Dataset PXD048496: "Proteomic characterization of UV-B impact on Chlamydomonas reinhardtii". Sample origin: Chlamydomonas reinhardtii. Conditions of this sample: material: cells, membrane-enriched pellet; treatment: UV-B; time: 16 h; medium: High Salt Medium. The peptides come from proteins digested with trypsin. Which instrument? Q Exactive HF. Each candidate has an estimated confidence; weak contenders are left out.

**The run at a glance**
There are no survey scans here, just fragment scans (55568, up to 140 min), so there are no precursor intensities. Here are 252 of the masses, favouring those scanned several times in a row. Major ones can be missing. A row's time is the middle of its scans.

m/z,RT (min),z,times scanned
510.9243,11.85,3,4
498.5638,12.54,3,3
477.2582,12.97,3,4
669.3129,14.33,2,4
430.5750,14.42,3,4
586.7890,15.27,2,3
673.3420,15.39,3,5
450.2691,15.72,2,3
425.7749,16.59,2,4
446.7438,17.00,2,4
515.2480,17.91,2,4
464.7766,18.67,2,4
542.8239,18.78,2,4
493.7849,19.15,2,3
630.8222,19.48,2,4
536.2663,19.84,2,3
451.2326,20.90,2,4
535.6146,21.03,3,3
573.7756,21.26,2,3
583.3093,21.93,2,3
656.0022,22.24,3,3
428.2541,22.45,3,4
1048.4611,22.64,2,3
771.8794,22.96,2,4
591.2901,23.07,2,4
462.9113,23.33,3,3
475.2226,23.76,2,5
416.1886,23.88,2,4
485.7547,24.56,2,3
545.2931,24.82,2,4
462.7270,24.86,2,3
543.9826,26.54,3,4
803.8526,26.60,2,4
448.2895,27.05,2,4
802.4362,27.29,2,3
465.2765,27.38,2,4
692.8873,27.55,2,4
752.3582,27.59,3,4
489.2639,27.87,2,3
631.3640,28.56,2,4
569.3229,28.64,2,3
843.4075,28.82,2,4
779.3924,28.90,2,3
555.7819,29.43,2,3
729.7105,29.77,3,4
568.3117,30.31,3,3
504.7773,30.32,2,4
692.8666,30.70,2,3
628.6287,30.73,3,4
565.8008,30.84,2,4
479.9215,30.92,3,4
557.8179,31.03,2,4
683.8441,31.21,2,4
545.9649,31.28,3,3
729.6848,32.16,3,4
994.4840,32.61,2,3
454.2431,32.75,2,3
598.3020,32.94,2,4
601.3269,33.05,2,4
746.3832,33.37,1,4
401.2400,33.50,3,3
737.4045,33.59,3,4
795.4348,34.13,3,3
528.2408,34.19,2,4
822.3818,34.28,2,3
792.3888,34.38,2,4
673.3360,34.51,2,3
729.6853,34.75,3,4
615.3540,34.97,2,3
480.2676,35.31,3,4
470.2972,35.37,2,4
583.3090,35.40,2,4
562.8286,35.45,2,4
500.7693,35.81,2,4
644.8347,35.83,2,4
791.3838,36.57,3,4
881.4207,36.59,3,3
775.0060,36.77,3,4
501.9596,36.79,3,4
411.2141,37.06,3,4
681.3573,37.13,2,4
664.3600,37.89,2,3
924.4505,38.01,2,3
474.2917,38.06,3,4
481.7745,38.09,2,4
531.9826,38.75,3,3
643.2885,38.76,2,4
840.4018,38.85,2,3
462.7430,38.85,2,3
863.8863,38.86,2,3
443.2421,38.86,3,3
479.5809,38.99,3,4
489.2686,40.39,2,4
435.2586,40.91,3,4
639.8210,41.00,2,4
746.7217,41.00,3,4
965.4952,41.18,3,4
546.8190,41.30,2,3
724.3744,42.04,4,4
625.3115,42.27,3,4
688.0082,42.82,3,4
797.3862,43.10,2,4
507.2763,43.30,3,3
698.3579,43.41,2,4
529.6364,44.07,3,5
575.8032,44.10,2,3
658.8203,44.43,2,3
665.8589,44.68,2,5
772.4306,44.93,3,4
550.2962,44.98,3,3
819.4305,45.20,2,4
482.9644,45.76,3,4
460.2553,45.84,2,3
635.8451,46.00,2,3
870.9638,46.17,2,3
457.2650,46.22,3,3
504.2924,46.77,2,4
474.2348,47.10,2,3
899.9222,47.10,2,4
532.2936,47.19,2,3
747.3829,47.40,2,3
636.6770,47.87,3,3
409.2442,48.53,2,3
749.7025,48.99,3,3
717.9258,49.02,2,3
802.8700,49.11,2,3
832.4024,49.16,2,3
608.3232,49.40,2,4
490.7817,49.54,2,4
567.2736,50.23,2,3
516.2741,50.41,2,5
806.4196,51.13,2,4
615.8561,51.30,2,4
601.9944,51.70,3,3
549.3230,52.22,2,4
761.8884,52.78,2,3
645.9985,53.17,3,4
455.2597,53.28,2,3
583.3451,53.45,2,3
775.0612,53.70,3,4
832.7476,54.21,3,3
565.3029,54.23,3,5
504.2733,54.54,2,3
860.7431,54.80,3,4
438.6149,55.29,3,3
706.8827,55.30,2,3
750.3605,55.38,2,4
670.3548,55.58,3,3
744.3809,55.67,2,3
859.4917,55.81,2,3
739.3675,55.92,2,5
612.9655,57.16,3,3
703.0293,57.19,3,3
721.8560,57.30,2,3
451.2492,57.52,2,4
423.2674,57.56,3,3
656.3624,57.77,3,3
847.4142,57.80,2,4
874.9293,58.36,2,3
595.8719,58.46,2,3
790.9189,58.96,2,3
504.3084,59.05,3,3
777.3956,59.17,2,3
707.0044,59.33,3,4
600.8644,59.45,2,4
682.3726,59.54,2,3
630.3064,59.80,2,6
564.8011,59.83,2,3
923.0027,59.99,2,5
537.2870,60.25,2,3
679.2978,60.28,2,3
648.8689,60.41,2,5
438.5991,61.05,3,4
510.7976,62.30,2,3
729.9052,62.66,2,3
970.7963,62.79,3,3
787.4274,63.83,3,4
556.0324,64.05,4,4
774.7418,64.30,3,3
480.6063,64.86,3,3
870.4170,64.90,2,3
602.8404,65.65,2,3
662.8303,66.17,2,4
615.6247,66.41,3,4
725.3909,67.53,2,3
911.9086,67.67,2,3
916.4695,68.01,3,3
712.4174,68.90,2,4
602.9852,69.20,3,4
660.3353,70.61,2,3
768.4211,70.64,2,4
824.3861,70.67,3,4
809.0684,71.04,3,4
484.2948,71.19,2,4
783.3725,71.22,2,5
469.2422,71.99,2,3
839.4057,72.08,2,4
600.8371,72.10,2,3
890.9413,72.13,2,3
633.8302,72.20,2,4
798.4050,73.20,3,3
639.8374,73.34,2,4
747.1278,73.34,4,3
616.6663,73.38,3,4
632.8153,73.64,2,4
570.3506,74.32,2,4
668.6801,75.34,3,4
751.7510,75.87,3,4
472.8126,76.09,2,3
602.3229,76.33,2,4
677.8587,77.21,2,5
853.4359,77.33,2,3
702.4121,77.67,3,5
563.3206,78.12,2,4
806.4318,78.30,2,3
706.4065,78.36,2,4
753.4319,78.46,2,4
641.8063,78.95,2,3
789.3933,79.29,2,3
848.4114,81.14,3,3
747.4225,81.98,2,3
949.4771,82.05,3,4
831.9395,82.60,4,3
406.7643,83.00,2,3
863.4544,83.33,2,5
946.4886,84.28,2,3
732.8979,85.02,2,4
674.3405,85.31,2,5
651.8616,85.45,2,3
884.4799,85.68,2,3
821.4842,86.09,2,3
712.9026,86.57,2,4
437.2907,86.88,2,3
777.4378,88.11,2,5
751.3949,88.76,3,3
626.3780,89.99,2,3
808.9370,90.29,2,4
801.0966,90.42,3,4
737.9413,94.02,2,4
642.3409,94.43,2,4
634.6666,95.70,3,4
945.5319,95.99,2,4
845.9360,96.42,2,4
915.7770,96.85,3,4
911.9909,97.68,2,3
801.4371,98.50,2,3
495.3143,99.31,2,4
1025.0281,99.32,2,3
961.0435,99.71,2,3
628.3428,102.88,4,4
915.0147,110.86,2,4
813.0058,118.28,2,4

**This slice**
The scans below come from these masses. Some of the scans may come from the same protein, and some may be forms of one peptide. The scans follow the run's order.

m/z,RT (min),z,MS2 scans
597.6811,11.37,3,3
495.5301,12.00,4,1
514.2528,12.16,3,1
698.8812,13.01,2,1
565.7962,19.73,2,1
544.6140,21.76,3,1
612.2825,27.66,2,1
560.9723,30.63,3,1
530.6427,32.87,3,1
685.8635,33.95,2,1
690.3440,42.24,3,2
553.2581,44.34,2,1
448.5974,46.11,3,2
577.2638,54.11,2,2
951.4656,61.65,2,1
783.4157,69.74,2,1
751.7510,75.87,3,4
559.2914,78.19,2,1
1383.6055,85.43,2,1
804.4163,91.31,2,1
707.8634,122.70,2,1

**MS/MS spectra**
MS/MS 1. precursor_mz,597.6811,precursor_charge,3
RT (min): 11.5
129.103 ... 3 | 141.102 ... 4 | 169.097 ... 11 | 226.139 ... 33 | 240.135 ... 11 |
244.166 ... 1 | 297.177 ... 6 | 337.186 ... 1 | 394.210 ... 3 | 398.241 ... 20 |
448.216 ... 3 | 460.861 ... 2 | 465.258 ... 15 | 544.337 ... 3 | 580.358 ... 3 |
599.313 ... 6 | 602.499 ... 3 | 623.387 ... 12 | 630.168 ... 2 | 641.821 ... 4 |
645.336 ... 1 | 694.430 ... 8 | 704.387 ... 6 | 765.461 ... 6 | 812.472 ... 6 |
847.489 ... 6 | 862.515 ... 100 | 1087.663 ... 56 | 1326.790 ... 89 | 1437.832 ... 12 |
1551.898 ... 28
ID: PAAPQPAAPKPAAPKPGPK
P(correct): 99%
Fragment assignments: {"129.103": "y1-H2O", "141.102": "a2", "169.097": "b2", "240.135": "b3", "244.166": "y2", "337.186": "b4", "394.210": "internal-APQP", "398.241": "y4", "448.216": "b5-NH3", "465.258": "b10^2", "544.337": "y11^2", "623.387": "y6", "694.430": "y7", "765.461": "y8", "847.489": "y18^2", "862.515": "y9", "1087.663": "y11", "1326.790": "y14", "1437.832": "y15-NH3", "1551.898": "y16"}

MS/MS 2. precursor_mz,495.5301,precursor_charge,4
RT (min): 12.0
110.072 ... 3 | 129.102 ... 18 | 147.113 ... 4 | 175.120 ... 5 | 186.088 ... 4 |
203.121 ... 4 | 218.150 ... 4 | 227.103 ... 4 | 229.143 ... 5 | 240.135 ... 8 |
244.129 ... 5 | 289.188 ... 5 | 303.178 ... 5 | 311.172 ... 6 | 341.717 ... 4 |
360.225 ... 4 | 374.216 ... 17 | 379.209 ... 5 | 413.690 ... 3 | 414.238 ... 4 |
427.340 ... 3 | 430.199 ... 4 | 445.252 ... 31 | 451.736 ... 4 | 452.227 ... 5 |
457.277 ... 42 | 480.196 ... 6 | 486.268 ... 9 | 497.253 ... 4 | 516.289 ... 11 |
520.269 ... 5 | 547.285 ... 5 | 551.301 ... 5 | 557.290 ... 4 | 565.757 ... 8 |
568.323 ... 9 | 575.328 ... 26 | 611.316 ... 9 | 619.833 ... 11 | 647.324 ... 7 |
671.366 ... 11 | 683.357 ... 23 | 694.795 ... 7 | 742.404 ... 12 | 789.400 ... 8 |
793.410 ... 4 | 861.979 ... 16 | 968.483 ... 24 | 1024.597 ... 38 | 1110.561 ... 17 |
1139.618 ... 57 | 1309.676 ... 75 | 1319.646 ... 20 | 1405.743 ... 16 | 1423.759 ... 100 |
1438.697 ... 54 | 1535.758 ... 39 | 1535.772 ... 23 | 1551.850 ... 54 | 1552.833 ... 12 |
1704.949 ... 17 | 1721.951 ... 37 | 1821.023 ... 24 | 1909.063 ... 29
ID: ASVGLKDAVNGREPKPAAAK
P(correct): 99%
Fragment assignments: {"129.102": "y1-H2O", "147.113": "y1", "218.150": "y2", "229.143": "y5^2", "240.135": "b3-H2O", "244.129": "internal-SVG", "289.188": "y3", "311.172": "internal-PAAA", "341.717": "y7^2", "360.225": "y4", "457.277": "y5", "671.366": "b7", "742.404": "b8", "1024.597": "y10", "1405.743": "y14-H2O", "1423.759": "y14", "1551.850": "y15", "1704.949": "y17-NH3", "1721.951": "y17", "1821.023": "y18"}

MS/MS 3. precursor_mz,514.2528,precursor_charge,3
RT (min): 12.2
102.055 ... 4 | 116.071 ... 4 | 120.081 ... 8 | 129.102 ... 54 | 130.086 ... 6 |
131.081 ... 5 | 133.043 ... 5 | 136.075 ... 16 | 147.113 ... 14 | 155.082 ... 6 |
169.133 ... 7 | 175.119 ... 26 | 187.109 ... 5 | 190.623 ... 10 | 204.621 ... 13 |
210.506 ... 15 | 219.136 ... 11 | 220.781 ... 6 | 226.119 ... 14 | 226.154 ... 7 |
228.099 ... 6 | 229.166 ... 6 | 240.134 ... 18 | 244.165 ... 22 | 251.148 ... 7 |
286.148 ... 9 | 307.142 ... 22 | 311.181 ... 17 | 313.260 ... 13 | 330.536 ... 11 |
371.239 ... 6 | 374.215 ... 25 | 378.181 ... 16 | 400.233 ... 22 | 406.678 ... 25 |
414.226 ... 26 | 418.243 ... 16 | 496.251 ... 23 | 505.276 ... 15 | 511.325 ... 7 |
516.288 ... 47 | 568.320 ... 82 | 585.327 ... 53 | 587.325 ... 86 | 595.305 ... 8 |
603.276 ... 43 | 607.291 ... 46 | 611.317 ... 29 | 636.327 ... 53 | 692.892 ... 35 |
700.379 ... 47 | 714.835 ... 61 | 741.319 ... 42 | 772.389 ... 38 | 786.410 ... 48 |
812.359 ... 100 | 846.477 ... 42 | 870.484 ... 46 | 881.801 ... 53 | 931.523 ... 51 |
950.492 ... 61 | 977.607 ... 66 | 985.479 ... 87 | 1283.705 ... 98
ID: TGHESSAAAAAAAAAQR
P(correct): 90%
Fragment assignments: {"102.055": "imm. E", "131.081": "a2", "175.119": "y1", "286.148": "y2-NH3", "374.215": "y3", "406.678": "b9^2", "516.288": "y5", "587.325": "y6", "741.319": "b8", "812.359": "b9"}

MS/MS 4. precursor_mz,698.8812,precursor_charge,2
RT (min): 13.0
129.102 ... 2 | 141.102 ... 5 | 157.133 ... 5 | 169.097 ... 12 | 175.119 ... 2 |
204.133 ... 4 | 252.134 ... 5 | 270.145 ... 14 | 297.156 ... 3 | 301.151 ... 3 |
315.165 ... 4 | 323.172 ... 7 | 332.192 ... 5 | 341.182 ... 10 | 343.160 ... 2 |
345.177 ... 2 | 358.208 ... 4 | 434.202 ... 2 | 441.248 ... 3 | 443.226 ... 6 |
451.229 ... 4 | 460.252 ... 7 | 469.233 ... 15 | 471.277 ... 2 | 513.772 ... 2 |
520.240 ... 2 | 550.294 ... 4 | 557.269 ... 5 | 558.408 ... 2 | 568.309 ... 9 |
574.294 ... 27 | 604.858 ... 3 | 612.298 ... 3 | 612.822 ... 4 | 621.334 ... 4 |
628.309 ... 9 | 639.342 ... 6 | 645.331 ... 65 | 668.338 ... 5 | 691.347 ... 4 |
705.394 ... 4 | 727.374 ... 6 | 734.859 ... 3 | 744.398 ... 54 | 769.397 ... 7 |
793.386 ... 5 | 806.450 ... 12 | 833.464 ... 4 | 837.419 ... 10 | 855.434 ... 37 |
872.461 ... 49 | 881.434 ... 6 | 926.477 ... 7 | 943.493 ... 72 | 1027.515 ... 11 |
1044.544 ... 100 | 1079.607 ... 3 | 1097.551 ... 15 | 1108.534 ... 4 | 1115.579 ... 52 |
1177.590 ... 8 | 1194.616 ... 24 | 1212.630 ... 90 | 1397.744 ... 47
ID: ALPATAQVANQQGK
P(correct): 99%
Fragment assignments: {"129.102": "y1-H2O", "141.102": "internal-PA-CO", "157.133": "a2", "169.097": "internal-PA", "204.133": "y2", "252.134": "internal-PAT-H2O", "270.145": "internal-PAT", "301.151": "internal-TAQ", "315.165": "y3-NH3", "332.192": "y3", "341.182": "internal-PATA", "443.226": "y4-NH3", "460.252": "y4", "513.772": "y10-H2O^2", "557.269": "y5-NH3", "568.309": "internal-PATAQV", "574.294": "y5", "628.309": "y6-NH3", "645.331": "y6", "727.374": "y7-NH3", "744.398": "y7", "855.434": "y8-NH3", "872.461": "y8", "943.493": "y9", "1027.515": "y10-NH3", "1044.544": "y10", "1115.579": "y11", "1194.616": "y12-H2O", "1212.630": "y12"}

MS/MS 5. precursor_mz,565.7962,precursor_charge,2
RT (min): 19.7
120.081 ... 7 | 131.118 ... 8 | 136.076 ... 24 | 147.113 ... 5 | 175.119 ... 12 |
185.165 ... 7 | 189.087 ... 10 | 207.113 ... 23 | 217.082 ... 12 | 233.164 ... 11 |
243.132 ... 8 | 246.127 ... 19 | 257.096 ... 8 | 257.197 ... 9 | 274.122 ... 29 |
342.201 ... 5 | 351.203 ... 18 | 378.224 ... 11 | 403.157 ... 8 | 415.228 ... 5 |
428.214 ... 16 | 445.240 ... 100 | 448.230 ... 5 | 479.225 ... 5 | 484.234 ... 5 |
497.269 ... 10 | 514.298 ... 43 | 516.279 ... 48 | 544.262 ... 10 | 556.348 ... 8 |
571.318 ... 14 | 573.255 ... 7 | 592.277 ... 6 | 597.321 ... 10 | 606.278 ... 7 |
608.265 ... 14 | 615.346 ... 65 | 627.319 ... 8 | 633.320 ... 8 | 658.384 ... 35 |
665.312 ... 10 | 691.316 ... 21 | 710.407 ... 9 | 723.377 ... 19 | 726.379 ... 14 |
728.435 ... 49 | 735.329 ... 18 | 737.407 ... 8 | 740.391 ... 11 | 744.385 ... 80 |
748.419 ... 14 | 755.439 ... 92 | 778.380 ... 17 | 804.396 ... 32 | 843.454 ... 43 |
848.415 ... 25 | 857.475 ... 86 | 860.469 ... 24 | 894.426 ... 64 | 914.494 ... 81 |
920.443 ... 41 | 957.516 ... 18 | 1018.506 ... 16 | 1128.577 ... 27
ID: LC(+57.02)IEVAPNSK
P(correct): 99%
Fragment assignments: {"147.113": "y1", "246.127": "a2", "274.122": "b2", "342.201": "internal-IEV", "428.214": "y4-NH3", "445.240": "y4", "516.279": "y5", "615.346": "y6", "726.379": "y7-H2O", "744.385": "y7", "857.475": "y8"}

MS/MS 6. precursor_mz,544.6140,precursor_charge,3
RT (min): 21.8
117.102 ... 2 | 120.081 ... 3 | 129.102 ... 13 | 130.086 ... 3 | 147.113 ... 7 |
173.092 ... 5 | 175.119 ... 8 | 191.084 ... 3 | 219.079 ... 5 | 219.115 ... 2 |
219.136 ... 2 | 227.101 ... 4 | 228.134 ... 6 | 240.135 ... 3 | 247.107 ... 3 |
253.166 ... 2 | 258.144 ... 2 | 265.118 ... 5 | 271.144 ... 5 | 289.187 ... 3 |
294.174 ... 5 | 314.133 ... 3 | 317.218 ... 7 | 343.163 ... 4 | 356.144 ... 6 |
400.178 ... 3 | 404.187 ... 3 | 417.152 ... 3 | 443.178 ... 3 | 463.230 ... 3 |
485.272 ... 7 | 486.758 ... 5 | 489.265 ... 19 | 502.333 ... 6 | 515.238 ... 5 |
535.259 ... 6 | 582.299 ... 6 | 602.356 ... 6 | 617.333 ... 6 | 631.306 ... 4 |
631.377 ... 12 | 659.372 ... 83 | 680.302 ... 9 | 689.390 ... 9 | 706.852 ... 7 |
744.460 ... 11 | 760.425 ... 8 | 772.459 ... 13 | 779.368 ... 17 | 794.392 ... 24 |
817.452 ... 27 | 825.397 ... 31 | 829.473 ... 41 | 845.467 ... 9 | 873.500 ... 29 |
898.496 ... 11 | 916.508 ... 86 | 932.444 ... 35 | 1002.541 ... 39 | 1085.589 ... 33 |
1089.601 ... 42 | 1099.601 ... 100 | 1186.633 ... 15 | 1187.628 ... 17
ID: VQSMSPEEIENLKK
P(correct): 99%
Fragment assignments: {"129.102": "y1-H2O", "130.086": "y1-NH3", "147.113": "y1", "228.134": "b2", "314.133": "internal-SPE", "356.144": "internal-PEE", "443.178": "internal-SPEE", "485.272": "internal-ENLK", "502.333": "y4", "631.377": "y5", "744.460": "y6", "873.500": "y7", "1002.541": "y8", "1099.601": "y9", "1186.633": "y10", "1187.628": "y10 isotope"}

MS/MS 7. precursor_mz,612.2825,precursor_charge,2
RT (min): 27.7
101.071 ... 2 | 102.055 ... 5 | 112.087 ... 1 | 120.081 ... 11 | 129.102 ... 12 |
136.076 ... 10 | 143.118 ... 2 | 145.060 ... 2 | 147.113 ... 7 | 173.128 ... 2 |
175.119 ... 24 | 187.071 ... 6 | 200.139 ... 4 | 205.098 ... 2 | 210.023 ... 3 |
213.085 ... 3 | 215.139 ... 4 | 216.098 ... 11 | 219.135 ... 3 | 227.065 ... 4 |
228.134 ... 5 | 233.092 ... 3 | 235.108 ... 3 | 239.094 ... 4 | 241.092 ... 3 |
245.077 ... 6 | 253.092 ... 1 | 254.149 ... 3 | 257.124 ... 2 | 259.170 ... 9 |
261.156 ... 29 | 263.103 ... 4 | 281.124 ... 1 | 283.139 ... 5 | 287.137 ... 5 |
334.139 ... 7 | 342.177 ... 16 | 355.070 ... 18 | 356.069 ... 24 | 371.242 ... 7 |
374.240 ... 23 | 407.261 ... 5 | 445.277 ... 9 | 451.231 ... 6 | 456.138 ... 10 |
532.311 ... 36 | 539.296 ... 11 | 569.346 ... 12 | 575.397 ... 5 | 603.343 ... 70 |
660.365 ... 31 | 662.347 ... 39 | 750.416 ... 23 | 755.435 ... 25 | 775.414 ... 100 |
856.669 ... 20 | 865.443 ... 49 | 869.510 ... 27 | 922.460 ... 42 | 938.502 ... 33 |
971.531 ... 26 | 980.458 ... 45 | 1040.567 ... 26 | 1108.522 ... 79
ID: GGEDDFASALGGK
P(correct): 99%
Fragment assignments: {"102.055": "imm. E", "120.081": "imm. F", "129.102": "y1-H2O", "147.113": "y1", "216.098": "a3", "228.134": "internal-LGG", "261.156": "y3", "334.139": "internal-DFA", "374.240": "y4", "445.277": "y5", "456.138": "b5-H2O", "532.311": "y6", "603.343": "y7", "750.416": "y8", "865.443": "y9", "980.458": "y10"}

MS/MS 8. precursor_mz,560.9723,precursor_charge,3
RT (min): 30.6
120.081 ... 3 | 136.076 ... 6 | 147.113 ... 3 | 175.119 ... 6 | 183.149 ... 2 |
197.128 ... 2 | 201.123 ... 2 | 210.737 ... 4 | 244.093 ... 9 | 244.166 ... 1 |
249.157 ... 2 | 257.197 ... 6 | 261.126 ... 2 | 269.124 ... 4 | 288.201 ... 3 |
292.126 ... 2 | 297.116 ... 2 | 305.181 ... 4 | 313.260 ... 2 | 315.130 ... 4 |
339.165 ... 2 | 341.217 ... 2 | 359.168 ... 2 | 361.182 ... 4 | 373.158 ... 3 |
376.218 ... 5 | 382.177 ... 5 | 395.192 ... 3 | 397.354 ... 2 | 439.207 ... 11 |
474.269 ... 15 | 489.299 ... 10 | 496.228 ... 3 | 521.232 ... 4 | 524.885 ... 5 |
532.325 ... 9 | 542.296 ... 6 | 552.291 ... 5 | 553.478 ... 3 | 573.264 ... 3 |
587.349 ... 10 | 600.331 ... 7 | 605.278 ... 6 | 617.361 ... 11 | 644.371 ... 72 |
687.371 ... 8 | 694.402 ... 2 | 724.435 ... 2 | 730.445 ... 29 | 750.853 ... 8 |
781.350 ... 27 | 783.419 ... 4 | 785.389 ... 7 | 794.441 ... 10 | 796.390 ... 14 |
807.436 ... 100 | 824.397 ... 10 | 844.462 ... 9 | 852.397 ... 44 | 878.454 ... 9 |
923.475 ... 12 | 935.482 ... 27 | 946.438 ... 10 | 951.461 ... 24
ID: (-17.03)-QGRNPSTGAVLQIAASK
P(correct): 99%
Fragment assignments: {"147.113": "y1", "305.181": "y3", "341.217": "internal-VLQ", "376.218": "y4", "382.177": "b8-H2O^2", "439.207": "b4", "489.299": "y5", "600.331": "y6-NH3", "605.278": "b6-H2O", "617.361": "y6", "730.445": "y7", "781.350": "b8", "824.397": "a9", "852.397": "b9", "951.461": "b10"}

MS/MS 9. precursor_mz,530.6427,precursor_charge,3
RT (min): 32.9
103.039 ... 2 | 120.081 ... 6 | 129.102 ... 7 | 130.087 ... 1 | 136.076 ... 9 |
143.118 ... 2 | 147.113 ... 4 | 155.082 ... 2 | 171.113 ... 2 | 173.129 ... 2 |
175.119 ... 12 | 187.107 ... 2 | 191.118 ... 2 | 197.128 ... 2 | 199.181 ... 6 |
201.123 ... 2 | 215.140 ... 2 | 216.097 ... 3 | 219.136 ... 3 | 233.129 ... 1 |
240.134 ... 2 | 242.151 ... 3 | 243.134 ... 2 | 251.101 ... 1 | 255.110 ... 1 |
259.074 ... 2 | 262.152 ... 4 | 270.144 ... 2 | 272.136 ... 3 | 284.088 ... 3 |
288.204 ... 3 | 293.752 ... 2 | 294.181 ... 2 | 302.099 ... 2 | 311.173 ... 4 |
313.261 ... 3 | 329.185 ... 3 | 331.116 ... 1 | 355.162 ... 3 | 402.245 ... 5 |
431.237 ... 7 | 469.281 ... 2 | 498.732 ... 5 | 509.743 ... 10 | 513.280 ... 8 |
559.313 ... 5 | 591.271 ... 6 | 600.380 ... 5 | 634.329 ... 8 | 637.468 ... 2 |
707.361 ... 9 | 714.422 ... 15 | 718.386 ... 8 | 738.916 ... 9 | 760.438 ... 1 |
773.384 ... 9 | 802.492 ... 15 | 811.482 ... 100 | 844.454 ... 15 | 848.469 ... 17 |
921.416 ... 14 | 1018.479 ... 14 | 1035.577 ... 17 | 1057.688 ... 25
ID: ILSQLSHPNVVNLR
P(correct): 99%
Fragment assignments: {"175.119": "y1", "199.181": "a2", "288.204": "y2", "311.173": "internal-PNV", "402.245": "y3", "600.380": "y5", "714.422": "y6", "738.916": "y13^2", "811.482": "y7", "1035.577": "y9"}

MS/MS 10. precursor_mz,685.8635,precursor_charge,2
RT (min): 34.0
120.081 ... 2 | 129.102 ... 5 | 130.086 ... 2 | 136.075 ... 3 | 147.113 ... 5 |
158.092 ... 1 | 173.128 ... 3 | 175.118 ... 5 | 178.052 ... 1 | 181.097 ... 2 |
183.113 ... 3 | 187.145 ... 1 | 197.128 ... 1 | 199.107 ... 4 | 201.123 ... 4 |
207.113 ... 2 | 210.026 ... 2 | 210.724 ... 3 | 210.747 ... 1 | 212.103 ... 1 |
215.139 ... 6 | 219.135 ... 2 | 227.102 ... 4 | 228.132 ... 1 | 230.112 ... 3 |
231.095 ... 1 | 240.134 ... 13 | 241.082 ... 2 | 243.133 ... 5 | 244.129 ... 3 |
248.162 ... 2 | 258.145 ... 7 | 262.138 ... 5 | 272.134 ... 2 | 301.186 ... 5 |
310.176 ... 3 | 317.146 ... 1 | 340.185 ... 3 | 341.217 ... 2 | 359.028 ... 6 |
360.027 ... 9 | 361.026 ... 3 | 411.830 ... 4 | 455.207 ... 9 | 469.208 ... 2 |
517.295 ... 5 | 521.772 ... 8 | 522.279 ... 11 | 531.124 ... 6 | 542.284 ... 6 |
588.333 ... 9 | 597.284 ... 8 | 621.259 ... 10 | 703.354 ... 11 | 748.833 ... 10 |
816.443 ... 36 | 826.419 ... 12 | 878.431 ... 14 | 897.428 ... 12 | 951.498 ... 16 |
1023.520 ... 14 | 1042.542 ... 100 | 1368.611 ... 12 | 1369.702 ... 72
ID: VTGAPELDAALADK
P(correct): 99%
Fragment assignments: {"129.102": "y1-H2O", "130.086": "y1-NH3", "147.113": "y1", "173.128": "a2", "183.113": "b2-H2O", "199.107": "internal-PE-CO", "201.123": "b2", "212.103": "internal-TGA-H2O", "215.139": "internal-EL-CO", "227.102": "internal-PE", "230.112": "internal-TGA", "240.134": "b3-H2O", "243.133": "internal-EL", "244.129": "y2-H2O", "258.145": "b3", "262.138": "y2", "340.185": "internal-PEL", "517.295": "y5", "521.772": "y10^2", "588.333": "y6", "597.284": "internal-PELDAA", "703.354": "y7", "816.443": "y8", "1042.542": "y10"}

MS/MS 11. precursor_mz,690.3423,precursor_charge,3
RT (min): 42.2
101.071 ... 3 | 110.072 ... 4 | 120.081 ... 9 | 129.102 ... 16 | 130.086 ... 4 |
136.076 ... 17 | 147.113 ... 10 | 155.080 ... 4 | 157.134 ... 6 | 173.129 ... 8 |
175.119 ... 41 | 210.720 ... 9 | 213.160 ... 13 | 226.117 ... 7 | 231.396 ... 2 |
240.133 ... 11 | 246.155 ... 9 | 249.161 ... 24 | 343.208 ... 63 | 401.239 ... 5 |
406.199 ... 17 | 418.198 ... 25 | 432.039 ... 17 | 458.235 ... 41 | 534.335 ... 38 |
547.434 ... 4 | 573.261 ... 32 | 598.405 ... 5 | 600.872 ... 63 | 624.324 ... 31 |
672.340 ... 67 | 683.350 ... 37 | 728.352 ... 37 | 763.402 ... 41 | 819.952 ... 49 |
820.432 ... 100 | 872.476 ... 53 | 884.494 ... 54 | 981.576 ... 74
ID: YIEPLPTNPDGTVVDDPAR
P(correct): 90%
Fragment assignments: {"136.076": "imm. Y", "175.119": "y1", "246.155": "y2", "249.161": "a2", "343.208": "y3", "406.199": "b3", "458.235": "y4", "573.261": "y5", "672.340": "y6"}

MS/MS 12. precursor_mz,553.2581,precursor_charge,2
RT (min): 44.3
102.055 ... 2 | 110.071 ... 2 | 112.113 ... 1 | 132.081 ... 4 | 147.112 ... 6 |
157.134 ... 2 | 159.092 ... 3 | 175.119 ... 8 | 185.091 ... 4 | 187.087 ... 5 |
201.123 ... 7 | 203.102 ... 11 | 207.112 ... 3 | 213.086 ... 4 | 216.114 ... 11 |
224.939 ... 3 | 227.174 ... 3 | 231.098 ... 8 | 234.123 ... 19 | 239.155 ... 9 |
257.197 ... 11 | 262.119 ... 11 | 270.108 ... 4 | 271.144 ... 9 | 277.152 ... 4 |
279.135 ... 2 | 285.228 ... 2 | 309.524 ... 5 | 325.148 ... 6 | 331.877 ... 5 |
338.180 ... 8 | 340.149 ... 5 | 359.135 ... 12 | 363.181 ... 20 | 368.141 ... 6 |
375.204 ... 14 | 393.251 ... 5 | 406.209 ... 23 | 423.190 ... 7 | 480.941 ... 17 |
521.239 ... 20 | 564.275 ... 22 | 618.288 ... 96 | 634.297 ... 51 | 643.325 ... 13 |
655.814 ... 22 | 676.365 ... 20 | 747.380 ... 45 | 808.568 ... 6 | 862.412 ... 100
ID: GWDLGVDGMR
P(correct): 99%
Fragment assignments: {"159.092": "imm. W", "175.119": "y1", "216.114": "a2", "359.135": "b3", "363.181": "y3", "423.190": "y8-NH3^2", "634.297": "y6", "747.380": "y7", "862.412": "y8"}

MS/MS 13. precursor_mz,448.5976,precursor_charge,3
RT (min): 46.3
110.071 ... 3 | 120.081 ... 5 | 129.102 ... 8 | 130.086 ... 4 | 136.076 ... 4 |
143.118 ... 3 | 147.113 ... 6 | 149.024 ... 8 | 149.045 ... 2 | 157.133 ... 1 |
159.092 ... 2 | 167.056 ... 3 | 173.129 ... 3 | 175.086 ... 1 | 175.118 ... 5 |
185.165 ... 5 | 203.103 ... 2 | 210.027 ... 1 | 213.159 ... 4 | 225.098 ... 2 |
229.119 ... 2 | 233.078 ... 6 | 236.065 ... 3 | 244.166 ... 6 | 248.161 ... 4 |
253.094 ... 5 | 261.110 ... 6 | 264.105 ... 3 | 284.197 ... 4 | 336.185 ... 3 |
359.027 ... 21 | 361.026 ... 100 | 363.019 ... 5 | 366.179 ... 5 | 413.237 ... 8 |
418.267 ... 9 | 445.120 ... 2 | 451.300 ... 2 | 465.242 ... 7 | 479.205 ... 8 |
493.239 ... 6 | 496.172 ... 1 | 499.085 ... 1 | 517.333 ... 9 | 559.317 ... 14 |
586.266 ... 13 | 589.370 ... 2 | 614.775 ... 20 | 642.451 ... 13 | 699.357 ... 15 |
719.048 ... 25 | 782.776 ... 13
ID: LVEAIATEVGLTK
P(correct): 90%
Fragment assignments: {"129.102": "y1-H2O", "130.086": "y1-NH3", "147.113": "y1", "185.165": "a2", "213.159": "b2", "248.161": "y2", "413.237": "b4", "418.267": "y4", "517.333": "y5"}

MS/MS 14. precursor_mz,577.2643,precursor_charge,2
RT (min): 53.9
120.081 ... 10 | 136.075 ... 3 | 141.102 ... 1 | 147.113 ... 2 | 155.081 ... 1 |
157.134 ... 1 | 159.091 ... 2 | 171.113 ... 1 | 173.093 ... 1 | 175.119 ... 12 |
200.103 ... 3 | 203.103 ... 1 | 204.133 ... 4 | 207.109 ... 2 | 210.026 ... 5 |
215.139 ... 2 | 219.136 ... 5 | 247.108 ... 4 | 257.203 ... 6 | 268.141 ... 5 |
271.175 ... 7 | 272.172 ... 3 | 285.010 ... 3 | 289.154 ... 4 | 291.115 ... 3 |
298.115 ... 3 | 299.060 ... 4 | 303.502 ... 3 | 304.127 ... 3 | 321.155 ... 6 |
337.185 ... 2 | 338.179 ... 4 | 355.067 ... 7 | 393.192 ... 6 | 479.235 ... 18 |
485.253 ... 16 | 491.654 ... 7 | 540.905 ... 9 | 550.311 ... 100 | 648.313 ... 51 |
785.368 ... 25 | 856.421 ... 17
ID: (-17.03)-QWAHYFYR
P(correct): 99%
Fragment assignments: {"120.081": "imm. F", "136.075": "imm. Y", "159.091": "imm. W", "175.119": "y1", "298.115": "b2", "321.155": "y2-NH3", "338.179": "y2", "393.192": "y5^2", "485.253": "y3", "648.313": "y4", "785.368": "y5", "856.421": "y6"}

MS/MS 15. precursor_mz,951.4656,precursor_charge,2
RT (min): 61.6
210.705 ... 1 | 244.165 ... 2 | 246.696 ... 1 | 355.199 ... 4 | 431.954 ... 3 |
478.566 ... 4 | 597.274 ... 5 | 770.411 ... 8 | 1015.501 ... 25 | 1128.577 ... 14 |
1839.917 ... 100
ID: GSDGSIWALGDAATIDQPK
P(correct): 60%
Fragment assignments: {"244.165": "y2", "355.199": "y3-NH3", "1015.501": "y10", "1128.577": "y11"}

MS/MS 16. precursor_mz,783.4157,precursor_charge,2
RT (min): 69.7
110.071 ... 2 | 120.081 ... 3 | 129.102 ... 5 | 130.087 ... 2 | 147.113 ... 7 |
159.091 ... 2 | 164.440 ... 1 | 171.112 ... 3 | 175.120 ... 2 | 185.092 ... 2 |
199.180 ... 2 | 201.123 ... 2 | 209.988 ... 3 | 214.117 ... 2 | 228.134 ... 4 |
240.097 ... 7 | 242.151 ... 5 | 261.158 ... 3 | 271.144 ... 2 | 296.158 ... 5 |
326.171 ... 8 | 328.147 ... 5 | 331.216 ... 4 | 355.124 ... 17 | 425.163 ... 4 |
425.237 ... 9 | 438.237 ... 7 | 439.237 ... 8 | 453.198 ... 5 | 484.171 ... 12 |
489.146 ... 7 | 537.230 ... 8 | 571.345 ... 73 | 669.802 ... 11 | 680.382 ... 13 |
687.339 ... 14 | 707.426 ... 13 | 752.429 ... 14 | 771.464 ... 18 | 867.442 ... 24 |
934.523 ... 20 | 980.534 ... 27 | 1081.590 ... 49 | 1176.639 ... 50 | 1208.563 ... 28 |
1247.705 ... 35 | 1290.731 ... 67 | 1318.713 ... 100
ID: GGLQEFYTVPDIVK
P(correct): 90%
Fragment assignments: {"120.081": "imm. F", "129.102": "y1-H2O", "130.087": "y1-NH3", "147.113": "y1", "228.134": "b3", "326.171": "internal-PDI", "425.237": "internal-VPDI", "571.345": "y5", "771.464": "y7", "934.523": "y8", "1081.590": "y9"}

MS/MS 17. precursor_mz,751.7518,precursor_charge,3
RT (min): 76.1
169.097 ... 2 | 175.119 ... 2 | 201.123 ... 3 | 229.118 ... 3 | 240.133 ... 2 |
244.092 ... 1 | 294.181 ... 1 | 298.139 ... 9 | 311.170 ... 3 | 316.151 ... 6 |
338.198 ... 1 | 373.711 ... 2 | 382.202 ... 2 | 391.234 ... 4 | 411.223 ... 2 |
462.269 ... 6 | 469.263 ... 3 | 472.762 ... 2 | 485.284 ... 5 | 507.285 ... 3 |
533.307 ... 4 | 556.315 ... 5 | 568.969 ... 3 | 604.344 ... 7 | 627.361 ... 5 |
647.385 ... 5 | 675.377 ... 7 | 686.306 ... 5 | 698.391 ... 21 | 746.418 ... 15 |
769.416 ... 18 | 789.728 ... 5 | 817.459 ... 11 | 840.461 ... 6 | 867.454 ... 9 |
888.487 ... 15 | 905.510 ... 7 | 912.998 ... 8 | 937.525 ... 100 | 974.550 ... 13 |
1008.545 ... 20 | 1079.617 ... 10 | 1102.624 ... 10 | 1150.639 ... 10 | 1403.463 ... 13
ID: DLSLPPPVAAAAAAAPAAAAAPAAAR
P(correct): 99%
Fragment assignments: {"169.097": "internal-AP", "175.119": "y1", "201.123": "a2", "229.118": "b2", "240.133": "internal-AAP", "294.181": "internal-PPV", "298.139": "b3-H2O", "311.170": "internal-AAAP", "316.151": "b3", "391.234": "internal-PPPV", "411.223": "b4-H2O", "462.269": "internal-PPPVA", "469.263": "y11^2", "485.284": "y5", "533.307": "internal-PPPVAA", "556.315": "y6", "627.361": "y7", "698.391": "y8", "769.416": "y9", "840.461": "y10", "912.998": "y22^2", "937.525": "y11", "1008.545": "y12", "1079.617": "y13", "1150.639": "y14"}

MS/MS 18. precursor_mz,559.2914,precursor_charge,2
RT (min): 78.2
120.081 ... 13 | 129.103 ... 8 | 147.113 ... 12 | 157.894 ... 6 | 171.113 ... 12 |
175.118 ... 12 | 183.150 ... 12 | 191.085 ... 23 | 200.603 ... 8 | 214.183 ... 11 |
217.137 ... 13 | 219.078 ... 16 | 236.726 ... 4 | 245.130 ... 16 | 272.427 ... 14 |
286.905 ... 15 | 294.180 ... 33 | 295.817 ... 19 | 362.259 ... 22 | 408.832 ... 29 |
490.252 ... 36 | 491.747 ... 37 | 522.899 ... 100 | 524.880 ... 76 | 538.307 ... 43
ID: M(+15.99)ATFLPFFK
P(correct): 99%
Fragment assignments: {"120.081": "imm. F", "129.103": "y1-H2O", "147.113": "y1", "191.085": "a2", "219.078": "b2", "294.180": "y2", "538.307": "y4"}

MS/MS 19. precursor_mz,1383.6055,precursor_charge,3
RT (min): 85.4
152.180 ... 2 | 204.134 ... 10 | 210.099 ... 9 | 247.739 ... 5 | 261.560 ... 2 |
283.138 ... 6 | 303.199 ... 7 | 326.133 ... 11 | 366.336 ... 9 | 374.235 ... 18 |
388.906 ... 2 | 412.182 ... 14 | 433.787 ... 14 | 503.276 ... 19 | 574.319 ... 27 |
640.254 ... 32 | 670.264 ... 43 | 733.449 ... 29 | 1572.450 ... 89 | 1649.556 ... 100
ID: none found

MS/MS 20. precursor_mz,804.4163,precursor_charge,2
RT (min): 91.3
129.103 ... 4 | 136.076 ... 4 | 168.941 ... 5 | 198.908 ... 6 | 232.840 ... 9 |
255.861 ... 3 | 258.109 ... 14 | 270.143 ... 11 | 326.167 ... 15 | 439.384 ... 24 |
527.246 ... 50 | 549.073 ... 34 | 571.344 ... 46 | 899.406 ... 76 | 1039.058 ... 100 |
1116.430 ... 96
ID: (+42.01)-GGLQEFYTVPDIVK
P(correct): 60%
Fragment assignments: {"129.103": "y1-H2O", "136.076": "imm. Y", "270.143": "b3", "527.246": "b5", "571.344": "y5"}

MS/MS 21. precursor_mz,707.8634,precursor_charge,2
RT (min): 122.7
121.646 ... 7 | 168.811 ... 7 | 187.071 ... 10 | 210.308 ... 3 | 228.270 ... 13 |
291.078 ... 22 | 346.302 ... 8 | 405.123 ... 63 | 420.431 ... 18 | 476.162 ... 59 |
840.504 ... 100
ID: C(+39.99)FNAVLLYIYR
P(correct): 40%
Fragment assignments: {"291.078": "b2", "405.123": "b3", "476.162": "b4", "840.504": "y6"}

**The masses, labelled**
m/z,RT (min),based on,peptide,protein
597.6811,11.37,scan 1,PAAPQPAAPKPAAPKPGPK,Uncharacterized protein (A0A2K3DPX1)
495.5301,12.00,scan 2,ASVGLKDAVNGREPKPAAAK,Uncharacterized protein (A0A2K3DPX1)
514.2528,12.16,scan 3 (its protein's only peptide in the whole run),TGHESSAAAAAAAAAQR,J domain-containing protein (A0A2K3DFZ9) (rests on one peptide)
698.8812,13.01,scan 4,ALPATAQVANQQGK,NADH:ubiquinone reductase (non-electrogenic) (A0A2K3CNE3)
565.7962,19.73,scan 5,LC(+57.02)IEVAPNSK,Uncharacterized protein (A0A2K3DFI2)
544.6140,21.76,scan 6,VQSMSPEEIENLKK,Eukaryotic translation initiation factor 3 subunit L (A0A2K3CNQ0)
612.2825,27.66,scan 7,GGEDDFASALGGK,RNA cytidine acetyltransferase (A0A2K3DYI2)
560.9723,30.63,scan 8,(-17.03)-QGRNPSTGAVLQIAASK,Uncharacterized protein (A0A2K3DPX1)
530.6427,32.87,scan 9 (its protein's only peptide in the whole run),ILSQLSHPNVVNLR,Protein kinase domain-containing protein (A0A2K3DIE2) (rests on one peptide)
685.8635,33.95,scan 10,VTGAPELDAALADK,NADH:ubiquinone reductase (non-electrogenic) (A0A2K3CNE3)
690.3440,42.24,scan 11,YIEPLPTNPDGTVVDDPAR,RNA cytidine acetyltransferase (A0A2K3DYI2)
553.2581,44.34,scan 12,GWDLGVDGMR,FK506-binding protein (A0A2K3CXM5)
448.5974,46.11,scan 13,LVEAIATEVGLTK,Uncharacterized protein (A0A2K3DPX1)
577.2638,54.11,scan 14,(-17.03)-QWAHYFYR,Eukaryotic translation initiation factor 3 subunit L (A0A2K3CNQ0)
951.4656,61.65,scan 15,GSDGSIWALGDAATIDQPK (uncertain),"NADH:ubiquinone reductase (non-electrogenic) (A0A2K3CNE3), if the peptide is right"
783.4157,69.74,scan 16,GGLQEFYTVPDIVK,Eukaryotic translation initiation factor 3 subunit L (A0A2K3CNQ0)
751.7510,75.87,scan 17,DLSLPPPVAAAAAAAPAAAAAPAAAR,Eukaryotic translation initiation factor 3 subunit L (A0A2K3CNQ0)
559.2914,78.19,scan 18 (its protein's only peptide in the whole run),M(+15.99)ATFLPFFK,TLC domain-containing protein (A0A2K3DG53) (rests on one peptide)
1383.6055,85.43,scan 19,not assigned,-
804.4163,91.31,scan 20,(+42.01)-GGLQEFYTVPDIVK (uncertain),"Eukaryotic translation initiation factor 3 subunit L (A0A2K3CNQ0), if the peptide is right"
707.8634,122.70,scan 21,C(+39.99)FNAVLLYIYR (only a guess),"Eukaryotic translation initiation factor 3 subunit L (A0A2K3CNQ0), if the peptide is right"

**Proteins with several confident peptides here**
- Scans 1, 2, 8 and 13: 4 peptides of Uncharacterized protein (CHLRE_06g285401v5, A0A2K3DPX1). These scans cover residues 44-56, 97-113, 119-138 and 159-177 of its 178 residues.
- Scans 4 and 10: 2 peptides of NADH:ubiquinone reductase (non-electrogenic) (CHLRE_19g750547v5, A0A2K3CNE3). These scans cover residues 525-538 and 549-562 of its 635 residues. Scan 15 may belong here too.
- Scans 6, 14, 16 and 17: 4 peptides of Eukaryotic translation initiation factor 3 subunit L (CHLRE_17g697450v5, A0A2K3CNQ0). These scans cover residues 2-23, 142-155 and 504-529 of its 530 residues. Scans 20 and 21 may belong here too.
- Scans 7 and 11: 2 peptides of RNA cytidine acetyltransferase (CHLRE_03g192850v5, A0A2K3DYI2). These scans cover residues 214-232 and 1010-1022 of its 1093 residues.